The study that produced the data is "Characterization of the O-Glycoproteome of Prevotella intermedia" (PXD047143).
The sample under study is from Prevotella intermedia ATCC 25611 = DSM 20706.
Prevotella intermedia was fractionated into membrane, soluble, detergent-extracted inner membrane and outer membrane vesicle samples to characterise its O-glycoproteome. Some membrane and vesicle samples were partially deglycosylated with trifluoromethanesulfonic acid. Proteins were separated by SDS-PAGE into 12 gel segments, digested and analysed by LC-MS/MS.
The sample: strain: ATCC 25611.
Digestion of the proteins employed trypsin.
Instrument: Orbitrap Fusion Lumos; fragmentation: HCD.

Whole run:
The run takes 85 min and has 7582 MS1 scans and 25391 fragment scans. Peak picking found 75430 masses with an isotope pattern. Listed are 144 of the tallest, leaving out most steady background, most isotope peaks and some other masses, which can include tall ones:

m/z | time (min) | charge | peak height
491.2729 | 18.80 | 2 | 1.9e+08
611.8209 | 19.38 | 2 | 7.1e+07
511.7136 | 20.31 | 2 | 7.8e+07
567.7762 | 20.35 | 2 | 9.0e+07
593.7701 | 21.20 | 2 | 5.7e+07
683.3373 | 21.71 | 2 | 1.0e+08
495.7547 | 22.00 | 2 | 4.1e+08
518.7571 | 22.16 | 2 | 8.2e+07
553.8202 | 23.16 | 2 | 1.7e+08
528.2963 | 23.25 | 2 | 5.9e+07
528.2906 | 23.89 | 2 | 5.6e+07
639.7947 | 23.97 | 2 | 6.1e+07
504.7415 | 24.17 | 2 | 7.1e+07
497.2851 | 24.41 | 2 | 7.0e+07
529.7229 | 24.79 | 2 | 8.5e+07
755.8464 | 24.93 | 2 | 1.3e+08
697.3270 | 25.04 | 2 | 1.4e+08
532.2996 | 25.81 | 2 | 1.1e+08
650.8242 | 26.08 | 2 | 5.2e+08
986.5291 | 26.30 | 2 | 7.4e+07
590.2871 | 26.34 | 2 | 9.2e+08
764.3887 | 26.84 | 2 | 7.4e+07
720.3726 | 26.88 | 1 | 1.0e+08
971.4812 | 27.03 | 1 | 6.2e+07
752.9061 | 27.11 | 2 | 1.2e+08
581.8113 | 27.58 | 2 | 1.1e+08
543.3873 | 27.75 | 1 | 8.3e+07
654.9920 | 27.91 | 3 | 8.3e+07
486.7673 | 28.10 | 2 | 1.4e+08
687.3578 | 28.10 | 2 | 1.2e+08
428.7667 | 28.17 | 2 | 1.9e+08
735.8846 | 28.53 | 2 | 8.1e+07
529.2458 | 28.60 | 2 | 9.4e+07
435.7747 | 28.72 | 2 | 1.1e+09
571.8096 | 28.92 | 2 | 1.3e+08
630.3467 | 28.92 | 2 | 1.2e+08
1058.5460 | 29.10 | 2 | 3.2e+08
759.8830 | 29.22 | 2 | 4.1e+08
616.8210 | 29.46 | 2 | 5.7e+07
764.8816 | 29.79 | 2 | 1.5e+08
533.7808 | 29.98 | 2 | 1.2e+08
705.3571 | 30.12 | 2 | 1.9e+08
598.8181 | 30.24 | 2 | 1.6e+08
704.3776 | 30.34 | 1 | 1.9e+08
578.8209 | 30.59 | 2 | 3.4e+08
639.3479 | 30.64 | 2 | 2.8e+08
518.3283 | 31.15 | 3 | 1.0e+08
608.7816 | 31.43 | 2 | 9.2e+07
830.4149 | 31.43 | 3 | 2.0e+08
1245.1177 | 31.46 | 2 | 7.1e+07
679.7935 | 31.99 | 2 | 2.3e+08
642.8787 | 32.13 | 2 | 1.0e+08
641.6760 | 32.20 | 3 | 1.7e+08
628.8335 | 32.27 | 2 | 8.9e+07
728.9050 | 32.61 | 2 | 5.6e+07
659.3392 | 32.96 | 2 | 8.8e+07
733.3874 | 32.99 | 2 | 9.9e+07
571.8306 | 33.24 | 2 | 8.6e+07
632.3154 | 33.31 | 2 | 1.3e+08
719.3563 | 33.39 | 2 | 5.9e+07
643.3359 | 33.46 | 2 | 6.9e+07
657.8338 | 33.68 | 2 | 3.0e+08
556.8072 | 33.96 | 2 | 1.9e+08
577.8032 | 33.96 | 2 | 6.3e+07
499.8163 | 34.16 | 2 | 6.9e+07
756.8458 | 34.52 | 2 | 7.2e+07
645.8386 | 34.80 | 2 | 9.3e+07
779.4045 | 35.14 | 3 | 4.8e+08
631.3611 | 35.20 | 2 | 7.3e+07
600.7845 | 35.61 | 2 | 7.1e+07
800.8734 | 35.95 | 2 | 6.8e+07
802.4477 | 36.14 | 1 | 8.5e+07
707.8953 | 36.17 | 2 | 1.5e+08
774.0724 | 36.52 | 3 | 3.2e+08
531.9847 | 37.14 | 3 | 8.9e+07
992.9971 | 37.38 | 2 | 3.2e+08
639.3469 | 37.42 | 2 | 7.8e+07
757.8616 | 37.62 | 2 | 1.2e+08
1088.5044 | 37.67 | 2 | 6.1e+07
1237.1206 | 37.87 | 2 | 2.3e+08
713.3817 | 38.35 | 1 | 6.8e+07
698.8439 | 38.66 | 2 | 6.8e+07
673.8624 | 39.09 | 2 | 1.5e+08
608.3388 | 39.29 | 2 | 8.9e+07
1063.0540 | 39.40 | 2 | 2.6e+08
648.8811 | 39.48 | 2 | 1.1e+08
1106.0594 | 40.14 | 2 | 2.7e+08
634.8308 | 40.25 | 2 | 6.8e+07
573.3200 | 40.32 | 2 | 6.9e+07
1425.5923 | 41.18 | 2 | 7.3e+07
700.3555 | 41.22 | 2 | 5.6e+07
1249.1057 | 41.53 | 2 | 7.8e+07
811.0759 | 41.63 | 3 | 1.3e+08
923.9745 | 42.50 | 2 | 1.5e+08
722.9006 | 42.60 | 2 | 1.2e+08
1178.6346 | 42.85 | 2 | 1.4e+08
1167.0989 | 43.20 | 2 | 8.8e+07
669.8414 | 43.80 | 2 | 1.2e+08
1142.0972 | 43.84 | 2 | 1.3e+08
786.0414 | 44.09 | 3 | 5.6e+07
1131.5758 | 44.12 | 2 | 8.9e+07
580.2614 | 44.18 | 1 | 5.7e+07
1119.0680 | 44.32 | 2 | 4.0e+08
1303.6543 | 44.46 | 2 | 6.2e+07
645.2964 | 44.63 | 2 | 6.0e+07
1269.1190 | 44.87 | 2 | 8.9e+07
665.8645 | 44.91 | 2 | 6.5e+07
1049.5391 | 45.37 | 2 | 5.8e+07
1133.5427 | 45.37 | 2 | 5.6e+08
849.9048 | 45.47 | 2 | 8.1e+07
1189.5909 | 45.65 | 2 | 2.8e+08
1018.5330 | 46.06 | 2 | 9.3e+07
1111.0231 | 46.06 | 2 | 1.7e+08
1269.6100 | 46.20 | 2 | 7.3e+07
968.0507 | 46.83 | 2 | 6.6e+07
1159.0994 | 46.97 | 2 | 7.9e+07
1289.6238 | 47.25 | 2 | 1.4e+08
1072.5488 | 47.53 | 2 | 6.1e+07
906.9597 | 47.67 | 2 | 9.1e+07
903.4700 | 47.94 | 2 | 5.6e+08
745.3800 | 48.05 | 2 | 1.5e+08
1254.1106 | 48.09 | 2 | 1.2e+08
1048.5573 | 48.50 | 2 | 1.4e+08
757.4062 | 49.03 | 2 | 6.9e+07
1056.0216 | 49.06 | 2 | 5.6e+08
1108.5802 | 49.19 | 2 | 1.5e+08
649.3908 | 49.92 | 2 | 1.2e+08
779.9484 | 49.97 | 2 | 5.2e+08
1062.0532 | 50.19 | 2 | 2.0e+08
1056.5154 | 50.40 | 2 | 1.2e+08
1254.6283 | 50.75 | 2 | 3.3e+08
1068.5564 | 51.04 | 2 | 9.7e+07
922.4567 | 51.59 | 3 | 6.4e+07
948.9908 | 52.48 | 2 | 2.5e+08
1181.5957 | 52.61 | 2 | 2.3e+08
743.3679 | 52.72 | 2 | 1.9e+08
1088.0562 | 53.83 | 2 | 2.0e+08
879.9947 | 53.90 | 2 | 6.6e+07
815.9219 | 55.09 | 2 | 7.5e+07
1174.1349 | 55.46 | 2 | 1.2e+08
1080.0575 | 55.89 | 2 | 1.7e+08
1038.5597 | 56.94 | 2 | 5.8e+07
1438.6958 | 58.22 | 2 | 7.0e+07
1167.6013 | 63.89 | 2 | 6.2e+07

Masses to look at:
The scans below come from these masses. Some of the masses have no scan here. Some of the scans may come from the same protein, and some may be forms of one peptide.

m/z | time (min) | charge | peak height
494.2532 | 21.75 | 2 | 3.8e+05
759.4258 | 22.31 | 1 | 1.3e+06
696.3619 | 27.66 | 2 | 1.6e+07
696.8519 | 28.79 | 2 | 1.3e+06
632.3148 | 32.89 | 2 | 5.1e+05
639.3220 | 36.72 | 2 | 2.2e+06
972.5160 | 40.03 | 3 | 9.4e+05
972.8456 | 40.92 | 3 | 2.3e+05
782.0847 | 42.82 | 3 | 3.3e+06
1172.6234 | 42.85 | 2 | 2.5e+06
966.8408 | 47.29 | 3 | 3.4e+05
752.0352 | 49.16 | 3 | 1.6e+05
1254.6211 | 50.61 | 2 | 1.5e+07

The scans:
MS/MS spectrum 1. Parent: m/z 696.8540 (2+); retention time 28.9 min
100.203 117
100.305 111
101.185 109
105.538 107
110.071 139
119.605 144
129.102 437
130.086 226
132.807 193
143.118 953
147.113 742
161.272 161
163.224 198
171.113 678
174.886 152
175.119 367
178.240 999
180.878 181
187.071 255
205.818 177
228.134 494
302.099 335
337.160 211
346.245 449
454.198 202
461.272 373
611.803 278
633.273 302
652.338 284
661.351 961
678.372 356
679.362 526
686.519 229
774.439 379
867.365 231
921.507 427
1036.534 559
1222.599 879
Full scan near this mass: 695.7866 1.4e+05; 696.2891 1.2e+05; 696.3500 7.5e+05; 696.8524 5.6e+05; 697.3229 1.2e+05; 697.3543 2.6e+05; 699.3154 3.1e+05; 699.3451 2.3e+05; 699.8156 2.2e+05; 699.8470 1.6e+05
Candidates:
1. AVGEDFLAEN(+0.98)AKK - 0.99
Source protein: Peptidyl-prolyl cis-trans isomerase (CTM58_07760, A0A2M8TVL6)
Ions assigned:
m/z 129.102: y1-H2O+
m/z 130.086: y1-NH3+
m/z 143.118: a2+
m/z 147.113: y1+
m/z 171.113: b2+
m/z 187.071: int. GE
m/z 228.134: b3+
m/z 302.099: int. GED
m/z 346.245: y3+
m/z 454.198: b5-H2O+
m/z 461.272: y4+
m/z 611.803: y11++
m/z 652.338: y12-H2O++
m/z 661.351: y6+
m/z 774.439: y7+
m/z 921.507: y8+
m/z 1036.534: y9+
m/z 1222.599: y11+

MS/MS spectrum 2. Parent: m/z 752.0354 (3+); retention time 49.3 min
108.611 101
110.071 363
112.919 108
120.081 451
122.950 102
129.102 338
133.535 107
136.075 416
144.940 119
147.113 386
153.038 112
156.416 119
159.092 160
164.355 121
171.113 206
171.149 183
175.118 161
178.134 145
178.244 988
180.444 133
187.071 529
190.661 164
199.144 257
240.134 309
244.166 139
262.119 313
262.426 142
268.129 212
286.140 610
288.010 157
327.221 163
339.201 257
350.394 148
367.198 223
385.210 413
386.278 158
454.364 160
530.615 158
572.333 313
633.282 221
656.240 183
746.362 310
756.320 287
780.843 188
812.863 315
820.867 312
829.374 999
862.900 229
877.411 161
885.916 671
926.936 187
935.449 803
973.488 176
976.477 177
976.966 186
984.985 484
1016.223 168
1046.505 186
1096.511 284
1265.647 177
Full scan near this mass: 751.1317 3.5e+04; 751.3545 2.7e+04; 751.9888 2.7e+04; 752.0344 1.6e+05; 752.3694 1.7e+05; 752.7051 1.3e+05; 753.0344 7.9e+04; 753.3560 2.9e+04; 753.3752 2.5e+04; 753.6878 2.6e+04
Candidates:
1. EGVVVLPSGLQYEVIAEGNDK, carrying a calcium ion in place of two protons (+37.947 Da) at an undetermined site - 0.40
Source protein: Peptidyl-prolyl cis-trans isomerase (CTM58_07760, A0A2M8TVL6), if the peptide is right
Ions assigned:
m/z 129.102: y1-H2O+
m/z 136.075: imm. Y
m/z 147.113: y1+
m/z 171.113: int. GL
m/z 171.149: int. VV-CO
m/z 187.071: b2+
m/z 199.144: int. VV
m/z 268.129: b3-H2O+
m/z 286.140: b3+
m/z 367.198: b4-H2O+
m/z 385.210: b4+
m/z 633.282: y6+
m/z 746.362: y7+
m/z 780.843: y14++
m/z 820.867: y15-NH3++
m/z 829.374: y15++
m/z 877.411: y16-NH3++
m/z 885.916: y16++
m/z 926.936: y17-NH3++
m/z 935.449: y17++
m/z 976.477: y18-NH3++
m/z 984.985: y18++

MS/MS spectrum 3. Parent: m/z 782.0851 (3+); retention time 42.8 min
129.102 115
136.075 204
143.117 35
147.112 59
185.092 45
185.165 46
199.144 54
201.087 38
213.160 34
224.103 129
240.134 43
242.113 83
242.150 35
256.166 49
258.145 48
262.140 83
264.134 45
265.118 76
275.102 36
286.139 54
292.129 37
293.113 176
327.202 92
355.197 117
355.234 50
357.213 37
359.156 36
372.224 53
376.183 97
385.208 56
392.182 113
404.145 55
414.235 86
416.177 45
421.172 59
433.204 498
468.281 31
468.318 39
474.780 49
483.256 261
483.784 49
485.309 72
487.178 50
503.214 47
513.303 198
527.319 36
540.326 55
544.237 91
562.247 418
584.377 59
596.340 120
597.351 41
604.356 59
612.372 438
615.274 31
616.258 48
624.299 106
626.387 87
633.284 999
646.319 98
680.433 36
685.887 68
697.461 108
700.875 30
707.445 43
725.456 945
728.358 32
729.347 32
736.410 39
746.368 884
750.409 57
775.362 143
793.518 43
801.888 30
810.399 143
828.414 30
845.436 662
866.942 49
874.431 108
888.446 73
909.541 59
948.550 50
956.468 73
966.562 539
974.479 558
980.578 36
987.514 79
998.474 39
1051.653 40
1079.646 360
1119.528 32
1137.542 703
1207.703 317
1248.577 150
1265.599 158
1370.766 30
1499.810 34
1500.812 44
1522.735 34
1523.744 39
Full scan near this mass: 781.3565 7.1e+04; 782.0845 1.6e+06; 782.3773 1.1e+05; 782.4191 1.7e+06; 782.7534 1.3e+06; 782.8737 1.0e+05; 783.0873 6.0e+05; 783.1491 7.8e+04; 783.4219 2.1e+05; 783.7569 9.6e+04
Candidates:
1. KEGVVVLPSGLQYEVIAEGNDK - 0.99
Source protein: Peptidyl-prolyl cis-trans isomerase (CTM58_07760, A0A2M8TVL6)
Ions assigned:
m/z 129.102: y1-H2O+
m/z 136.075: imm. Y
m/z 147.112: y1+
m/z 185.092: int. PS
m/z 185.165: int. VL-CO
m/z 199.144: int. VV
m/z 201.087: int. AE
m/z 213.160: int. VL
m/z 224.103: int. PSG-H2O
m/z 240.134: b2-H2O+
m/z 242.113: int. PSG
m/z 242.150: int. LQ
m/z 256.166: int. GVV
m/z 258.145: b2+
m/z 262.140: y2+
m/z 264.134: int. QY-CO
m/z 265.118: int. YE-CO
m/z 275.102: int. YE-H2O
m/z 286.139: int. EGV
m/z 292.129: int. QY
m/z 293.113: int. YE
m/z 355.197: int. LPSG
m/z 355.234: int. GVVV
m/z 359.156: y3-NH3+
m/z 376.183: y3+
m/z 385.208: int. EGVV
m/z 392.182: int. YEV
m/z 414.235: b4+
m/z 416.177: y4-NH3+
m/z 421.172: int. QYE
m/z 433.204: y4+
m/z 474.780: b10-H2O++
m/z 483.256: int. PSGLQ
m/z 483.784: b10++
m/z 485.309: a5+
m/z 513.303: b5+
m/z 540.326: b11++
m/z 544.237: y5-H2O+
m/z 562.247: y5+
m/z 584.377: a6+
m/z 604.356: b12++
m/z 612.372: b6+
m/z 615.274: y6-H2O+
m/z 616.258: y6-NH3+
m/z 624.299: y11-H2O++
m/z 633.284: y6+
m/z 646.319: int. PSGLQY
m/z 685.887: b13++
m/z 697.461: a7+
m/z 707.445: b7-H2O+
m/z 725.456: b7+
m/z 728.358: y7-H2O+
m/z 729.347: y7-NH3+
m/z 746.368: y7+
m/z 750.409: b14++
m/z 801.888: y15-NH3++
m/z 810.399: y15++
m/z 828.414: y8-NH3+
m/z 845.436: y8+
m/z 866.942: y16++
m/z 909.541: b9+
m/z 948.550: b10-H2O+
m/z 956.468: y9-H2O+
m/z 966.562: b10+
m/z 974.479: y9+
m/z 1051.653: a11+
m/z 1079.646: b11+
m/z 1119.528: y10-H2O+
m/z 1137.542: y10+
m/z 1207.703: b12+
m/z 1248.577: y11-NH3+
m/z 1265.599: y11+
m/z 1370.766: b13+
m/z 1499.810: b14+
m/z 1500.812: b14+ iso1
m/z 1522.735: y14+
m/z 1523.744: y14+ iso1

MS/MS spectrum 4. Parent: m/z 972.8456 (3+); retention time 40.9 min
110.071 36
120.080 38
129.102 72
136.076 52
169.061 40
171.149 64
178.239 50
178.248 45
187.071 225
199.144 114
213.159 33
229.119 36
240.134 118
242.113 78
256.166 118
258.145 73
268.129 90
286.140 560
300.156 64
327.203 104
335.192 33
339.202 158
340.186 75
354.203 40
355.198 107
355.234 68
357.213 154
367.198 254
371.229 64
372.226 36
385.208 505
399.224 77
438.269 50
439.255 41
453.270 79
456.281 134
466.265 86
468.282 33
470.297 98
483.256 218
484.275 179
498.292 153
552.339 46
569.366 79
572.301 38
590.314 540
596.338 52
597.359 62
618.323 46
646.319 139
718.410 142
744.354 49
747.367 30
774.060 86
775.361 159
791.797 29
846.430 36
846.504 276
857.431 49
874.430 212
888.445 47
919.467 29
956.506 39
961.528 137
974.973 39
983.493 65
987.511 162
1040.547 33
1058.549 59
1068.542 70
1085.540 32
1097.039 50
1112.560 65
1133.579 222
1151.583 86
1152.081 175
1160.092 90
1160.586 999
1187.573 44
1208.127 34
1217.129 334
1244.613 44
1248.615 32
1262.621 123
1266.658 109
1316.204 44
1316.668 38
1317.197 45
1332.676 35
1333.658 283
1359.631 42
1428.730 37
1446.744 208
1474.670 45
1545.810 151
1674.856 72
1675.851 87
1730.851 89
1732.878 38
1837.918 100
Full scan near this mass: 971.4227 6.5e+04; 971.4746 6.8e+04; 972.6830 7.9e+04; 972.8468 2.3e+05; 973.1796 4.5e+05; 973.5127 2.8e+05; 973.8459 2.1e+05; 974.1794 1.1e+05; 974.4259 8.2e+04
Candidates:
1. EGVVVLPSGLQYEVIAEGN(+0.98)DKKPSATSK - 0.95
Source protein: Peptidyl-prolyl cis-trans isomerase (CTM58_07760, A0A2M8TVL6)
Ions assigned:
m/z 129.102: y1-H2O+
m/z 136.076: imm. Y
m/z 169.061: b2-H2O+
m/z 171.149: int. VV-CO
m/z 187.071: b2+
m/z 199.144: int. VV
m/z 213.159: int. VL
m/z 229.119: int. EV
m/z 242.113: int. PSG
m/z 256.166: int. GVV
m/z 258.145: a3+
m/z 268.129: b3-H2O+
m/z 286.140: b3+
m/z 335.192: y3+
m/z 355.198: int. LPSG
m/z 355.234: int. GVVV
m/z 357.213: a4+
m/z 367.198: b4-H2O+
m/z 372.226: int. DKK
m/z 385.208: b4+
m/z 456.281: a5+
m/z 466.265: b5-H2O+
m/z 483.256: int. PSGLQ
m/z 484.275: b5+
m/z 569.366: a6+
m/z 572.301: y6-H2O+
m/z 590.314: y6+
m/z 597.359: b6+
m/z 646.319: int. PSGLQY
m/z 718.410: y7+
m/z 846.504: y8+
m/z 919.467: y17++
m/z 961.528: y9+
m/z 974.973: y18-NH3++
m/z 983.493: y18++
m/z 1058.549: y10-H2O+
m/z 1068.542: y20++
m/z 1133.579: y11+
m/z 1151.583: y22-H2O++
m/z 1152.081: y22-NH3++
m/z 1160.586: y22++
m/z 1208.127: y23-H2O++
m/z 1217.129: y23++
m/z 1244.613: y12-H2O+
m/z 1262.621: y12+
m/z 1266.658: y24++
m/z 1316.204: y25++
m/z 1333.658: y13+
m/z 1428.730: y14-H2O+
m/z 1446.744: y14+
m/z 1545.810: y15+
m/z 1674.856: y16+
m/z 1675.851: y16+ iso1
m/z 1837.918: y17+

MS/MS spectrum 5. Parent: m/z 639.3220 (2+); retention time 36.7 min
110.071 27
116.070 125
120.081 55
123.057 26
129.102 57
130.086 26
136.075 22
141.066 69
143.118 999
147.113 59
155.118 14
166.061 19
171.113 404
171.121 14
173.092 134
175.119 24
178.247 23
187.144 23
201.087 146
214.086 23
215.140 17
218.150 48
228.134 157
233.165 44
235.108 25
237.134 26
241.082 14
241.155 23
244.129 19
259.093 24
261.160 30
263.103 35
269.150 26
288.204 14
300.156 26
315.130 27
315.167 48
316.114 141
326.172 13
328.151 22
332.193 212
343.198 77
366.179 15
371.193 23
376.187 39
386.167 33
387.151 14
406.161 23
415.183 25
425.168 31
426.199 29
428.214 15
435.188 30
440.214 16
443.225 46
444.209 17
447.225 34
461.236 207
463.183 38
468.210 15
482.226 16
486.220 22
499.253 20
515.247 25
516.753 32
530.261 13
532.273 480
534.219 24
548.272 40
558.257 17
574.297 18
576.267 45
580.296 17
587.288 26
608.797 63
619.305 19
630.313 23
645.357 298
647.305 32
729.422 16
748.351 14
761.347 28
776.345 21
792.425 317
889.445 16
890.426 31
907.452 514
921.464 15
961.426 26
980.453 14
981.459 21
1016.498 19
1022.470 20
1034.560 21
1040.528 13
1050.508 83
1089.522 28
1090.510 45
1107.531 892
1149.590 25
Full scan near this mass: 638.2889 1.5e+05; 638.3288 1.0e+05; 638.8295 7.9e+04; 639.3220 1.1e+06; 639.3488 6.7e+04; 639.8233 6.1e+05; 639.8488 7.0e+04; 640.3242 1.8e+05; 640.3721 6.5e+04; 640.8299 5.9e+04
Compared with scan 1, this peptide measures about 115.06 Da lighter. Recurring here: scan 1's b2+, b3+ and y1+. Shifted by that mass: scan 1's y11+ to 1107.531 (y10+ here).
Candidates:
1. AVGE(+14.02)DFLAENAK - 0.90
Source protein: Peptidyl-prolyl cis-trans isomerase (CTM58_07760, A0A2M8TVL6)
Ions assigned:
m/z 120.081: imm. F
m/z 129.102: y1-H2O+
m/z 130.086: y1-NH3+
m/z 143.118: a2+
m/z 147.113: y1+
m/z 171.113: b2+
m/z 173.092: int. GE(+14.02)-CO
m/z 201.087: int. GE(+14.02)
m/z 218.150: y2+
m/z 228.134: b3+
m/z 233.165: int. FL-CO
m/z 235.108: int. DF-CO
m/z 241.082: int. E(+14.02)D-H2O
m/z 259.093: int. E(+14.02)D
m/z 261.160: int. FL
m/z 263.103: int. DF
m/z 300.156: int. VGE(+14.02)
m/z 315.130: int. AEN
m/z 315.167: y3-NH3+
m/z 316.114: int. GE(+14.02)D
m/z 332.193: y3+
m/z 343.198: a4+
m/z 371.193: b4+
m/z 376.187: int. DFL
m/z 386.167: int. AENA
m/z 406.161: int. E(+14.02)DF
m/z 415.183: int. VGE(+14.02)D
m/z 428.214: int. LAEN
m/z 443.225: y4-H2O+
m/z 444.209: y4-NH3+
m/z 447.225: int. DFLA
m/z 461.236: y4+
m/z 463.183: int. GE(+14.02)DF
m/z 468.210: b5-H2O+
m/z 486.220: b5+
m/z 515.247: y5-NH3+
m/z 516.753: y9-H2O++
m/z 532.273: y5+
m/z 630.313: precursor-H2O++
m/z 645.357: y6+
m/z 792.425: y7+
m/z 889.445: y8-H2O+
m/z 890.426: y8-NH3+
m/z 907.452: y8+
m/z 1050.508: y9+
m/z 1089.522: y10-H2O+
m/z 1090.510: y10-NH3+
m/z 1107.531: y10+

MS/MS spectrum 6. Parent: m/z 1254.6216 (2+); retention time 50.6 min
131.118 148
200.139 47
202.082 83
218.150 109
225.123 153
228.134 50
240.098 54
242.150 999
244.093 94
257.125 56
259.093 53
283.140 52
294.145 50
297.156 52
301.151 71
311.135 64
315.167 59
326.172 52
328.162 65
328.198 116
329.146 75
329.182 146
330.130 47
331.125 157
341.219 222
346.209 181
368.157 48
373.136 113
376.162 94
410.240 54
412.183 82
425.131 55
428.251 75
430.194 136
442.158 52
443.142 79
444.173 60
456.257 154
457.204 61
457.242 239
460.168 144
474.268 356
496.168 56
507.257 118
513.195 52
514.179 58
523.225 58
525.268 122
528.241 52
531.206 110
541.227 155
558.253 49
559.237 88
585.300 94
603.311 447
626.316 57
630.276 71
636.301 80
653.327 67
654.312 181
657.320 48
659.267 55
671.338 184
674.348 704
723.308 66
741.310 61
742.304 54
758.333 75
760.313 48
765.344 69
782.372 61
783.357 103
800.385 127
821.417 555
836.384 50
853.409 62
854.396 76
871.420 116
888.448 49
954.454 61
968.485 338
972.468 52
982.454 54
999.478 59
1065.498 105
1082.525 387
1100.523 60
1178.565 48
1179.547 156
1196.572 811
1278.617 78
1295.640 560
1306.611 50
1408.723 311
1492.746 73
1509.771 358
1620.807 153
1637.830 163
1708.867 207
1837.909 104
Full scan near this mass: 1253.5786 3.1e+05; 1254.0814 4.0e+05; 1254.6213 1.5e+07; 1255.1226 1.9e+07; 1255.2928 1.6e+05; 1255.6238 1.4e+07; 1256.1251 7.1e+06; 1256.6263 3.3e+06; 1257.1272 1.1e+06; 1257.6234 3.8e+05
Candidates:
1. LQVSNEEAQTLVNNFFAEQQAK - 0.99
Source protein: Peptidyl-prolyl cis-trans isomerase (CTM58_07760, A0A2M8TVL6)
Ions assigned:
m/z 200.139: y2-H2O+
m/z 202.082: int. SN
m/z 218.150: y2+
m/z 225.123: b2-NH3+
m/z 228.134: int. QV
m/z 242.150: b2+
m/z 244.093: int. NE
m/z 257.125: int. QQ
m/z 259.093: int. EE
m/z 283.140: int. VSN-H2O
m/z 297.156: int. QVS-H2O
m/z 301.151: int. VSN
m/z 311.135: int. EAQ-H2O
m/z 315.167: int. QVS
m/z 328.162: int. VNN
m/z 328.198: y3-H2O+
m/z 329.146: int. EAQ
m/z 329.182: y3-NH3+
m/z 330.130: int. EEA
m/z 331.125: int. SNE
m/z 341.219: b3+
m/z 346.209: y3+
m/z 373.136: int. NEE
m/z 376.162: int. NNF
m/z 410.240: b4-H2O+
m/z 428.251: b4+
m/z 430.194: int. VSNE
m/z 444.173: int. NEEA
m/z 456.257: y4-H2O+
m/z 457.204: int. AEQQ
m/z 457.242: y4-NH3+
m/z 460.168: int. SNEE
m/z 474.268: y4+
m/z 525.268: b5-NH3+
m/z 585.300: y5-H2O+
m/z 603.311: y5+
m/z 653.327: b6-H2O+
m/z 654.312: b6-NH3+
m/z 657.320: y6-NH3+
m/z 671.338: b6+
m/z 674.348: y6+
m/z 782.372: b7-H2O+
m/z 783.357: b7-NH3+
m/z 800.385: b7+
m/z 821.417: y7+
m/z 853.409: b8-H2O+
m/z 854.396: b8-NH3+
m/z 871.420: b8+
m/z 968.485: y8+
m/z 982.454: b9-NH3+
m/z 999.478: b9+
m/z 1065.498: y9-NH3+
m/z 1082.525: y9+
m/z 1100.523: b10+
m/z 1178.565: y10-H2O+
m/z 1179.547: y10-NH3+
m/z 1196.572: y10+
m/z 1278.617: y11-NH3+
m/z 1295.640: y11+
m/z 1408.723: y12+
m/z 1492.746: y13-NH3+
m/z 1509.771: y13+
m/z 1620.807: y14-NH3+
m/z 1637.830: y14+
m/z 1708.867: y15+
m/z 1837.909: y16+

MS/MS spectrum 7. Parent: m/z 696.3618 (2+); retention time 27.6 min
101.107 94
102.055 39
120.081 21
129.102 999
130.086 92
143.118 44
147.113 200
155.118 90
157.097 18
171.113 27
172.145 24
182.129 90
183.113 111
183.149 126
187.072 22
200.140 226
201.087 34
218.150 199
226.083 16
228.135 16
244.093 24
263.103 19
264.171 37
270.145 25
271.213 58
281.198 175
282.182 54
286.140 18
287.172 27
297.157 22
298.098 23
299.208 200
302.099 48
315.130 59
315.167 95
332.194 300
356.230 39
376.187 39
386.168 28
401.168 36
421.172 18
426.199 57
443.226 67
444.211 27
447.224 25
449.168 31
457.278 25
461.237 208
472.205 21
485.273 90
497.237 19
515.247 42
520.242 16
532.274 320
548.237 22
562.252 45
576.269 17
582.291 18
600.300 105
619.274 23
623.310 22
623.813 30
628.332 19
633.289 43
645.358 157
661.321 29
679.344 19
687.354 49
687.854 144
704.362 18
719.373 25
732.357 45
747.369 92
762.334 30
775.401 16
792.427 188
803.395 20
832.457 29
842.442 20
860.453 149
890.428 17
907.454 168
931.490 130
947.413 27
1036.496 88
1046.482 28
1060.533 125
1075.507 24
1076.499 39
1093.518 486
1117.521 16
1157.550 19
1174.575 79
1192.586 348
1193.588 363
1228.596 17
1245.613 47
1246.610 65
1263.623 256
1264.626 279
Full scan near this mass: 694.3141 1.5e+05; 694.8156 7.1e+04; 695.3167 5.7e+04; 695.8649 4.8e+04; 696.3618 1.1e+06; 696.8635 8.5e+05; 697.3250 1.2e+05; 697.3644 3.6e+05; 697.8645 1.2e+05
Against scan 5, the neutral mass is about 114.08 Da heavier. The peaks in common include scan 5's y1+, y2+, y3+, y4+, y5+, y6+, y7+ and y8+. Moved by the same mass: scan 5's b4+ to 485.273 (b5+ here), b5+ to 600.300 (b6+ here).
Candidates:
1. KAVGEDFLAENAK - 0.99
Source protein: Peptidyl-prolyl cis-trans isomerase (CTM58_07760, A0A2M8TVL6)
Ions assigned:
m/z 101.107: a1+
m/z 102.055: imm. E
m/z 120.081: imm. F
m/z 129.102: y1-H2O+
m/z 130.086: y1-NH3+
m/z 143.118: int. AV-CO
m/z 147.113: y1+
m/z 157.097: int. VG
m/z 171.113: int. AV
m/z 172.145: a2+
m/z 182.129: b2-H2O+
m/z 183.113: b2-NH3+
m/z 187.072: int. GE
m/z 200.140: b2+
m/z 201.087: int. AE
m/z 218.150: y2+
m/z 226.083: int. EN-H2O
m/z 228.135: int. AVG
m/z 244.093: int. EN
m/z 263.103: int. DF
m/z 271.213: a3+
m/z 281.198: b3-H2O+
m/z 282.182: b3-NH3+
m/z 286.140: int. VGE
m/z 299.208: b3+
m/z 302.099: int. GED
m/z 315.130: int. AEN
m/z 315.167: y3-NH3+
m/z 332.194: y3+
m/z 356.230: b4+
m/z 376.187: int. DFL
m/z 386.168: int. AENA
m/z 401.168: int. VGED
m/z 443.226: y4-H2O+
m/z 444.211: y4-NH3+
m/z 447.224: int. DFLA
m/z 449.168: int. GEDF
m/z 457.278: a5+
m/z 461.237: y4+
m/z 485.273: b5+
m/z 515.247: y5-NH3+
m/z 532.274: y5+
m/z 582.291: b6-H2O+
m/z 600.300: b6+
m/z 623.310: b12++
m/z 623.813: b12++ iso1
m/z 628.332: y6-NH3+
m/z 645.358: y6+
m/z 687.354: precursor-H2O++
m/z 687.854: precursor-NH3++
m/z 719.373: a7+
m/z 747.369: b7+
m/z 775.401: y7-NH3+
m/z 792.427: y7+
m/z 832.457: a8+
m/z 842.442: b8-H2O+
m/z 860.453: b8+
m/z 890.428: y8-NH3+
m/z 907.454: y8+
m/z 931.490: b9+
m/z 1036.496: y9+
m/z 1060.533: b10+
m/z 1075.507: y10-H2O+
m/z 1076.499: y10-NH3+
m/z 1093.518: y10+
m/z 1157.550: b11-NH3+
m/z 1174.575: b11+
m/z 1192.586: y11+
m/z 1193.588: y11+ iso1
m/z 1228.596: b12-NH3+
m/z 1245.613: b12+
m/z 1246.610: b12+ iso1
m/z 1263.623: y12+
m/z 1264.626: y12+ iso1

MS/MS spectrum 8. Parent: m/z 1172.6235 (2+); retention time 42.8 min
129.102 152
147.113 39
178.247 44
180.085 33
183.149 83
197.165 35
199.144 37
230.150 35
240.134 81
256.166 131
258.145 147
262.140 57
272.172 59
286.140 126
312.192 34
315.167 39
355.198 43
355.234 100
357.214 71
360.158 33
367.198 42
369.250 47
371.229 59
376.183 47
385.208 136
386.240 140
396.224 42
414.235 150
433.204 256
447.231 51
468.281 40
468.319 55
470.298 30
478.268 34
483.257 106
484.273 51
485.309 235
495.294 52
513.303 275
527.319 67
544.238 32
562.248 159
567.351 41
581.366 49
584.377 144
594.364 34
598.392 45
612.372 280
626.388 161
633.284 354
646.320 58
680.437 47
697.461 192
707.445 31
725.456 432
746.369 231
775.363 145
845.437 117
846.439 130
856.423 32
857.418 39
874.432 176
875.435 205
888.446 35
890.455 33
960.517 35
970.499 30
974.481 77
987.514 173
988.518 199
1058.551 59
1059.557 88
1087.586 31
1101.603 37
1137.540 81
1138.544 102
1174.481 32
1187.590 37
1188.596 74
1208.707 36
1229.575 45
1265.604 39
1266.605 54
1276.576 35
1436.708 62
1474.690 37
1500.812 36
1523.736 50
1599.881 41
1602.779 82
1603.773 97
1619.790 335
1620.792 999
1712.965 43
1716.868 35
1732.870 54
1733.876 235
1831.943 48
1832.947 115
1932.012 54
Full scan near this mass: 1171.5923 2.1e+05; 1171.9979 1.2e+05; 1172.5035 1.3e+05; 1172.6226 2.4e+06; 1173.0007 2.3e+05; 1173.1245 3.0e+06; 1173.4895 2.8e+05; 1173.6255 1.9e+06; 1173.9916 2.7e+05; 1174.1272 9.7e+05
Same neutral mass as scan 3, at another charge and at about the same time. The peaks in common include that scan's y4+, y5+, y6+, y7+, y8+, y9+, y10+ and y11+.
Candidates:
1. KEGVVVLPSGLQYEVIAEGNDK - 0.99
Source protein: Peptidyl-prolyl cis-trans isomerase (CTM58_07760, A0A2M8TVL6)
Ions assigned:
m/z 129.102: y1-H2O+
m/z 147.113: y1+
m/z 230.150: a2+
m/z 240.134: b2-H2O+
m/z 256.166: int. GVV
m/z 258.145: b2+
m/z 262.140: y2+
m/z 286.140: int. EGV
m/z 315.167: b3+
m/z 355.198: int. LPSG
m/z 355.234: int. GVVV
m/z 376.183: y3+
m/z 385.208: int. EGVV
m/z 386.240: a4+
m/z 396.224: b4-H2O+
m/z 414.235: b4+
m/z 433.204: y4+
m/z 483.257: int. PSGLQ
m/z 485.309: a5+
m/z 495.294: b5-H2O+
m/z 513.303: b5+
m/z 544.238: y5-H2O+
m/z 562.248: y5+
m/z 584.377: a6+
m/z 594.364: b6-H2O+
m/z 612.372: b6+
m/z 633.284: y6+
m/z 646.320: int. PSGLQY
m/z 697.461: a7+
m/z 707.445: b7-H2O+
m/z 725.456: b7+
m/z 746.369: y7+
m/z 845.437: y8+
m/z 974.481: y9+
m/z 1137.540: y10+
m/z 1138.544: y10+ iso1
m/z 1265.604: y11+
m/z 1266.605: y11+ iso1
m/z 1602.779: y15-NH3+
m/z 1603.773: y15-NH3+ iso1
m/z 1619.790: y15+
m/z 1732.870: y16+
m/z 1831.943: y17+

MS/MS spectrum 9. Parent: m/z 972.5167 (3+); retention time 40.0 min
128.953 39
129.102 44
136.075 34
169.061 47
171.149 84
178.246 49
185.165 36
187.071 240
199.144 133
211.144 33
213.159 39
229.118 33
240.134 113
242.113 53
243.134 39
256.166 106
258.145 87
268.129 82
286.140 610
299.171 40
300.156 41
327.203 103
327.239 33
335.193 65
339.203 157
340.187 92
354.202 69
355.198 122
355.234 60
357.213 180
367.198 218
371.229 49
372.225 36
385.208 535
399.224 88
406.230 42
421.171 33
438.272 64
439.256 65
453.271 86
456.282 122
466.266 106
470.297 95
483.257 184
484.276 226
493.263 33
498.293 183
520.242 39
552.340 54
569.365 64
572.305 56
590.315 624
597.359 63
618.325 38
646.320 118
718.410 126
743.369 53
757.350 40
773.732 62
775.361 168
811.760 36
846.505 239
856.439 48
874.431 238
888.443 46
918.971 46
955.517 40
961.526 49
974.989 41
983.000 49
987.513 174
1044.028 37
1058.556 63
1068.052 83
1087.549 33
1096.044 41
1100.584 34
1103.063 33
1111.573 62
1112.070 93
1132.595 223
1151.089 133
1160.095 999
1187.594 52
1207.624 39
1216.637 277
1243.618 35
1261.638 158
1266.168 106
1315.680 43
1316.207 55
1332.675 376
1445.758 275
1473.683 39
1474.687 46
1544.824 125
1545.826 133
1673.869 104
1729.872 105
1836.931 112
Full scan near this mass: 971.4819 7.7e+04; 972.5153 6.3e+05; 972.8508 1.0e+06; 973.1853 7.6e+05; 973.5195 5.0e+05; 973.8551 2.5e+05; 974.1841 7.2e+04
Against scan 4, this peptide measures about 0.99 Da lighter. Recurring here: scan 4's b4+, b5+, b6+, y3+, y6+, y7+, y8+ and y9+. Shifted by that mass: scan 4's y11+ to 1132.595, y12+ to 1261.638, y13+ to 1332.675, y14+ to 1445.758, y15+ to 1544.824.
Candidates:
1. EGVVVLPSGLQYEVIAEGNDKKPSATSK - 0.99
Source protein: Peptidyl-prolyl cis-trans isomerase (CTM58_07760, A0A2M8TVL6)
Ions assigned:
m/z 129.102: y1-H2O+
m/z 136.075: imm. Y
m/z 169.061: b2-H2O+
m/z 171.149: int. VV-CO
m/z 185.165: int. VL-CO
m/z 187.071: b2+
m/z 199.144: int. VV
m/z 211.144: int. LP
m/z 213.159: int. VL
m/z 229.118: int. EV
m/z 242.113: int. PSG
m/z 256.166: int. GVV
m/z 258.145: a3+
m/z 268.129: b3-H2O+
m/z 286.140: b3+
m/z 299.171: int. GLQ
m/z 335.193: y3+
m/z 355.198: int. LPSG
m/z 355.234: int. GVVV
m/z 357.213: a4+
m/z 367.198: b4-H2O+
m/z 372.225: int. DKK
m/z 385.208: b4+
m/z 406.230: y4+
m/z 421.171: int. QYE
m/z 456.282: a5+
m/z 466.266: b5-H2O+
m/z 483.257: int. PSGLQ
m/z 484.276: b5+
m/z 493.263: y5+
m/z 520.242: int. QYEV
m/z 569.365: a6+
m/z 572.305: y6-H2O+
m/z 590.315: y6+
m/z 597.359: b6+
m/z 646.320: int. PSGLQY
m/z 718.410: y7+
m/z 846.505: y8+
m/z 918.971: y17++
m/z 961.526: y9+
m/z 983.000: y18++
m/z 1058.556: y10-NH3+
m/z 1068.052: y20++
m/z 1103.063: y21-NH3++
m/z 1111.573: y21++
m/z 1112.070: y21++ iso1
m/z 1132.595: y11+
m/z 1151.089: y22-H2O++
m/z 1160.095: y22++
m/z 1207.624: y23-H2O++
m/z 1216.637: y23++
m/z 1243.618: y12-H2O+
m/z 1261.638: y12+
m/z 1266.168: y24++
m/z 1332.675: y13+
m/z 1445.758: y14+
m/z 1544.824: y15+
m/z 1545.826: y15+ iso1
m/z 1673.869: y16+
m/z 1836.931: y17+

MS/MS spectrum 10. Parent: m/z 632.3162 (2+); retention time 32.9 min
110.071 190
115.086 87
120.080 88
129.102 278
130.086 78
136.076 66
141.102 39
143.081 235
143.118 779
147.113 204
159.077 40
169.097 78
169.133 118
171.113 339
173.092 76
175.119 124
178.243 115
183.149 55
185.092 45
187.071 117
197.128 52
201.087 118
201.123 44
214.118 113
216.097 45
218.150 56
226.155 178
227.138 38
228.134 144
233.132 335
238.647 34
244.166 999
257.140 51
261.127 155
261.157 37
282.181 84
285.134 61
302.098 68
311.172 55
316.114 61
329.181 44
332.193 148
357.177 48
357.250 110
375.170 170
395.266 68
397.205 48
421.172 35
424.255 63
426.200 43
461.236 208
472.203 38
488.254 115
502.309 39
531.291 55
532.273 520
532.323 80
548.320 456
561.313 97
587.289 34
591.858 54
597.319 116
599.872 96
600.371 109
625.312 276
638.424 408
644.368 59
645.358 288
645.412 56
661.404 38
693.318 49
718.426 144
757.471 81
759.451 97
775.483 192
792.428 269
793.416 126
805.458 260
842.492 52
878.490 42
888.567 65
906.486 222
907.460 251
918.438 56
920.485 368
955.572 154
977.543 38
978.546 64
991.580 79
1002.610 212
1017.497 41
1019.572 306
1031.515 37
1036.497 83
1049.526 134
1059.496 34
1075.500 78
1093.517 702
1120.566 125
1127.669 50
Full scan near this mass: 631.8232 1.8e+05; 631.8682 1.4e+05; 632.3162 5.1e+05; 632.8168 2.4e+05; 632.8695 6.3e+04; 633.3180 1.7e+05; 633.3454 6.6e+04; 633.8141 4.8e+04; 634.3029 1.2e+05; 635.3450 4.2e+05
Relative to scan 5, this peptide measures about 14.01 Da lighter. Shared peaks include scan 5's y1+, y2+, y3+, y4+, y5+, y6+, y7+ and y8+. Shifted by that mass: that scan's b4+ to 357.177, b5+ to 472.203, y9+ to 1036.497, y10+ to 1093.517.
Candidates:
1. AVGEDFLAENAK - 0.99
Source protein: Peptidyl-prolyl cis-trans isomerase (CTM58_07760, A0A2M8TVL6)
Ions assigned:
m/z 120.080: imm. F
m/z 129.102: y1-H2O+
m/z 130.086: y1-NH3+
m/z 143.118: a2+
m/z 147.113: y1+
m/z 171.113: b2+
m/z 201.123: y2-NH3+
m/z 218.150: y2+
m/z 228.134: b3+
m/z 302.098: int. GED
m/z 329.181: a4+
m/z 332.193: y3+
m/z 357.177: b4+
m/z 461.236: y4+
m/z 472.203: b5+
m/z 532.273: y5+
m/z 645.358: y6+
m/z 792.428: y7+
m/z 907.460: y8+
m/z 1036.497: y9+
m/z 1075.500: y10-H2O+
m/z 1093.517: y10+
Probable second peptide in the scan: M(+15.99)INLHPALLPK, charge 2, m/z 631.87; its peaks: y2+ 244.166, b2+ 261.127, y3+ 357.250, b3+ 375.170, b4+ 488.254, b5+ 625.312, y6+ 638.424, y7+ 775.483, y8+ 888.567, b8+ 906.486, y9+ 1002.610, b9+ 1019.572

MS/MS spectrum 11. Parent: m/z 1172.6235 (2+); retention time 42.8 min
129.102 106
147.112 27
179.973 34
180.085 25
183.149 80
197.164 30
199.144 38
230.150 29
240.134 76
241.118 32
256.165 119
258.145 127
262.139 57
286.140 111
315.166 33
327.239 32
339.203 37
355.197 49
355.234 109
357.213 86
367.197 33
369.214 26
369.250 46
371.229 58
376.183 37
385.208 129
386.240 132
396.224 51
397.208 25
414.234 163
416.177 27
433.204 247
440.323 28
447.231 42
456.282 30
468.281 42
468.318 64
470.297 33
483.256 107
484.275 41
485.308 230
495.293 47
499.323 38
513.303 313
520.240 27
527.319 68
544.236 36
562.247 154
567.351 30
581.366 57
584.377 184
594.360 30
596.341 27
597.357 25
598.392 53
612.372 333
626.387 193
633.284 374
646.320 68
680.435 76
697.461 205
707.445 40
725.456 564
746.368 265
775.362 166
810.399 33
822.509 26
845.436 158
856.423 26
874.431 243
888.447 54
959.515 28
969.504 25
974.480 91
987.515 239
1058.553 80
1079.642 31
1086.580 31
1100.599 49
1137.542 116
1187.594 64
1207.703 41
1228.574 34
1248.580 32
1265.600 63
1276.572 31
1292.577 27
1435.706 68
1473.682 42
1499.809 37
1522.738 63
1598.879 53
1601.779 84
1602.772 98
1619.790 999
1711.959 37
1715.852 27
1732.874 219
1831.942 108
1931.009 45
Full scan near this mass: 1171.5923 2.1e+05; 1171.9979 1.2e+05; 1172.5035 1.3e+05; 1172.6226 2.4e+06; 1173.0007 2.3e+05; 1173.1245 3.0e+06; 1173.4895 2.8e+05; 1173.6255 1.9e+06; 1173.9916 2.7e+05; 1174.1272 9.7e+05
The same precursor as scan 8 and at about the same time. Recurring here: scan 8's y7+, y8+, y9+, y10+, y11+, y15+, y16+ and y17+.
Candidates:
1. KEGVVVLPSGLQYEVIAEGNDK - 0.99
Source protein: Peptidyl-prolyl cis-trans isomerase (CTM58_07760, A0A2M8TVL6)
Ions assigned:
m/z 129.102: y1-H2O+
m/z 147.112: y1+
m/z 199.144: int. VV
m/z 230.150: a2+
m/z 240.134: b2-H2O+
m/z 241.118: b2-NH3+
m/z 256.165: int. GVV
m/z 258.145: b2+
m/z 262.139: y2+
m/z 286.140: int. EGV
m/z 315.166: b3+
m/z 355.197: int. LPSG
m/z 355.234: int. GVVV
m/z 376.183: y3+
m/z 385.208: int. EGVV
m/z 386.240: a4+
m/z 396.224: b4-H2O+
m/z 397.208: b4-NH3+
m/z 414.234: b4+
m/z 416.177: y4-NH3+
m/z 433.204: y4+
m/z 483.256: int. PSGLQ
m/z 485.308: a5+
m/z 495.293: b5-H2O+
m/z 513.303: b5+
m/z 520.240: int. QYEV
m/z 544.236: y5-H2O+
m/z 562.247: y5+
m/z 584.377: a6+
m/z 594.360: b6-H2O+
m/z 612.372: b6+
m/z 633.284: y6+
m/z 646.320: int. PSGLQY
m/z 697.461: a7+
m/z 707.445: b7-H2O+
m/z 725.456: b7+
m/z 746.368: y7+
m/z 810.399: y15++
m/z 822.509: b8+
m/z 845.436: y8+
m/z 974.480: y9+
m/z 1079.642: b11+
m/z 1137.542: y10+
m/z 1207.703: b12+
m/z 1248.580: y11-NH3+
m/z 1265.600: y11+
m/z 1435.706: y13+
m/z 1499.809: b14+
m/z 1522.738: y14+
m/z 1598.879: b15+
m/z 1601.779: y15-H2O+
m/z 1602.772: y15-NH3+
m/z 1619.790: y15+
m/z 1711.959: b16+
m/z 1715.852: y16-NH3+
m/z 1732.874: y16+
m/z 1831.942: y17+
m/z 1931.009: y18+

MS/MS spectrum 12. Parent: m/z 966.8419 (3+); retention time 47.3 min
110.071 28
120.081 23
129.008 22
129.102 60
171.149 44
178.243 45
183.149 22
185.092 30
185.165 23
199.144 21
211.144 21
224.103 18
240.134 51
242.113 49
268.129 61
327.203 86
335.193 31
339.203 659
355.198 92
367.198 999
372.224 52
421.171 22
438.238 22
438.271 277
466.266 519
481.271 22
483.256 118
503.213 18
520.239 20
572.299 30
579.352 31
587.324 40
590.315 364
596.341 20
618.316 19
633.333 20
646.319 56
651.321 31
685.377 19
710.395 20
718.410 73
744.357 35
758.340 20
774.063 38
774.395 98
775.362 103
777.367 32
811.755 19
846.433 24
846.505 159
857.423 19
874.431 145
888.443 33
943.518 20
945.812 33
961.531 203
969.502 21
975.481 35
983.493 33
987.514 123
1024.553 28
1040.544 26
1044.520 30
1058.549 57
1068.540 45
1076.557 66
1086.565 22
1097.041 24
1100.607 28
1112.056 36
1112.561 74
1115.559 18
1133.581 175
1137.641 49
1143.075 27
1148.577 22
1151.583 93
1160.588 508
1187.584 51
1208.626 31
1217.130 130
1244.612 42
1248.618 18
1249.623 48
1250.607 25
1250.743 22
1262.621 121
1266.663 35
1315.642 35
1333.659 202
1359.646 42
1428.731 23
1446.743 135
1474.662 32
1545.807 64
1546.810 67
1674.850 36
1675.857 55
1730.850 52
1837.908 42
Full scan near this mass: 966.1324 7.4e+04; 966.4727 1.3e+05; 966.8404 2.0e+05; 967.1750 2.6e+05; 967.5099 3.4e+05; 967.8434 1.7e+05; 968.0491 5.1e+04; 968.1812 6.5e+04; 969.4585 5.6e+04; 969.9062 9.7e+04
Candidates:
1. EGVVVLPSGLQYEVIAEGN(-17.03)DKKPSATSK - 0.40
Source protein: Peptidyl-prolyl cis-trans isomerase (CTM58_07760, A0A2M8TVL6), if the peptide is right
Ions assigned:
m/z 129.102: y1-H2O+
m/z 224.103: int. PSG-H2O
m/z 242.113: int. PSG
m/z 268.129: b3-H2O+
m/z 335.193: y3+
m/z 355.198: int. LPSG
m/z 367.198: b4-H2O+
m/z 372.224: int. DKK
m/z 421.171: int. QYE
m/z 466.266: b5-H2O+
m/z 481.271: y9++
m/z 483.256: int. PSGLQ
m/z 520.239: int. QYEV
m/z 572.299: y6-H2O+
m/z 579.352: b6-H2O+
m/z 590.315: y6+
m/z 646.319: int. PSGLQY
m/z 718.410: y7+
m/z 846.505: y8+
m/z 943.518: y9-H2O+
m/z 961.531: y9+
m/z 1040.544: y10-H2O+
m/z 1058.549: y10+
m/z 1143.075: y22-NH3++
m/z 1151.583: y22++
m/z 1244.612: y12+
m/z 1315.642: y13+
m/z 1428.731: y14+

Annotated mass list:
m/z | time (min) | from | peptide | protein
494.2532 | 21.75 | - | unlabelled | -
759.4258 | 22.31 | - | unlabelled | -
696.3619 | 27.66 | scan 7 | KAVGEDFLAENAK | Peptidyl-prolyl cis-trans isomerase (A0A2M8TVL6)
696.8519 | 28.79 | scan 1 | AVGEDFLAEN(+0.98)AKK | Peptidyl-prolyl cis-trans isomerase (A0A2M8TVL6)
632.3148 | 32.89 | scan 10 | AVGEDFLAENAK | Peptidyl-prolyl cis-trans isomerase (A0A2M8TVL6)
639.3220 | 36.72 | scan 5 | AVGE(+14.02)DFLAENAK | Peptidyl-prolyl cis-trans isomerase (A0A2M8TVL6)
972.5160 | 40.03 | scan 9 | EGVVVLPSGLQYEVIAEGNDKKPSATSK | Peptidyl-prolyl cis-trans isomerase (A0A2M8TVL6)
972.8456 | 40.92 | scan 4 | EGVVVLPSGLQYEVIAEGN(+0.98)DKKPSATSK | Peptidyl-prolyl cis-trans isomerase (A0A2M8TVL6)
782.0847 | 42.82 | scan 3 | KEGVVVLPSGLQYEVIAEGNDK | Peptidyl-prolyl cis-trans isomerase (A0A2M8TVL6)
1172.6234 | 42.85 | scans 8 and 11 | KEGVVVLPSGLQYEVIAEGNDK | Peptidyl-prolyl cis-trans isomerase (A0A2M8TVL6)
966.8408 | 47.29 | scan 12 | EGVVVLPSGLQYEVIAEGN(-17.03)DKKPSATSK (only a guess) | Peptidyl-prolyl cis-trans isomerase (A0A2M8TVL6), if the peptide is right
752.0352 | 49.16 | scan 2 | EGVVVLPSGLQYEVIAEGNDK, carrying a calcium ion in place of two protons (+37.947 Da) at an undetermined site (only a guess) | Peptidyl-prolyl cis-trans isomerase (A0A2M8TVL6), if the peptide is right
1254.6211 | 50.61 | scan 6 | LQVSNEEAQTLVNNFFAEQQAK | Peptidyl-prolyl cis-trans isomerase (A0A2M8TVL6)

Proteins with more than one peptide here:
- Scans 1, 3, 4, 5, 6, 7, 8, 9, 10 and 11: 6 peptides of Peptidyl-prolyl cis-trans isomerase (CTM58_07760, A0A2M8TVL6). These scans cover residues 42-63 and 76-117 of its 201 residues. Scans 2 and 12 may belong here too.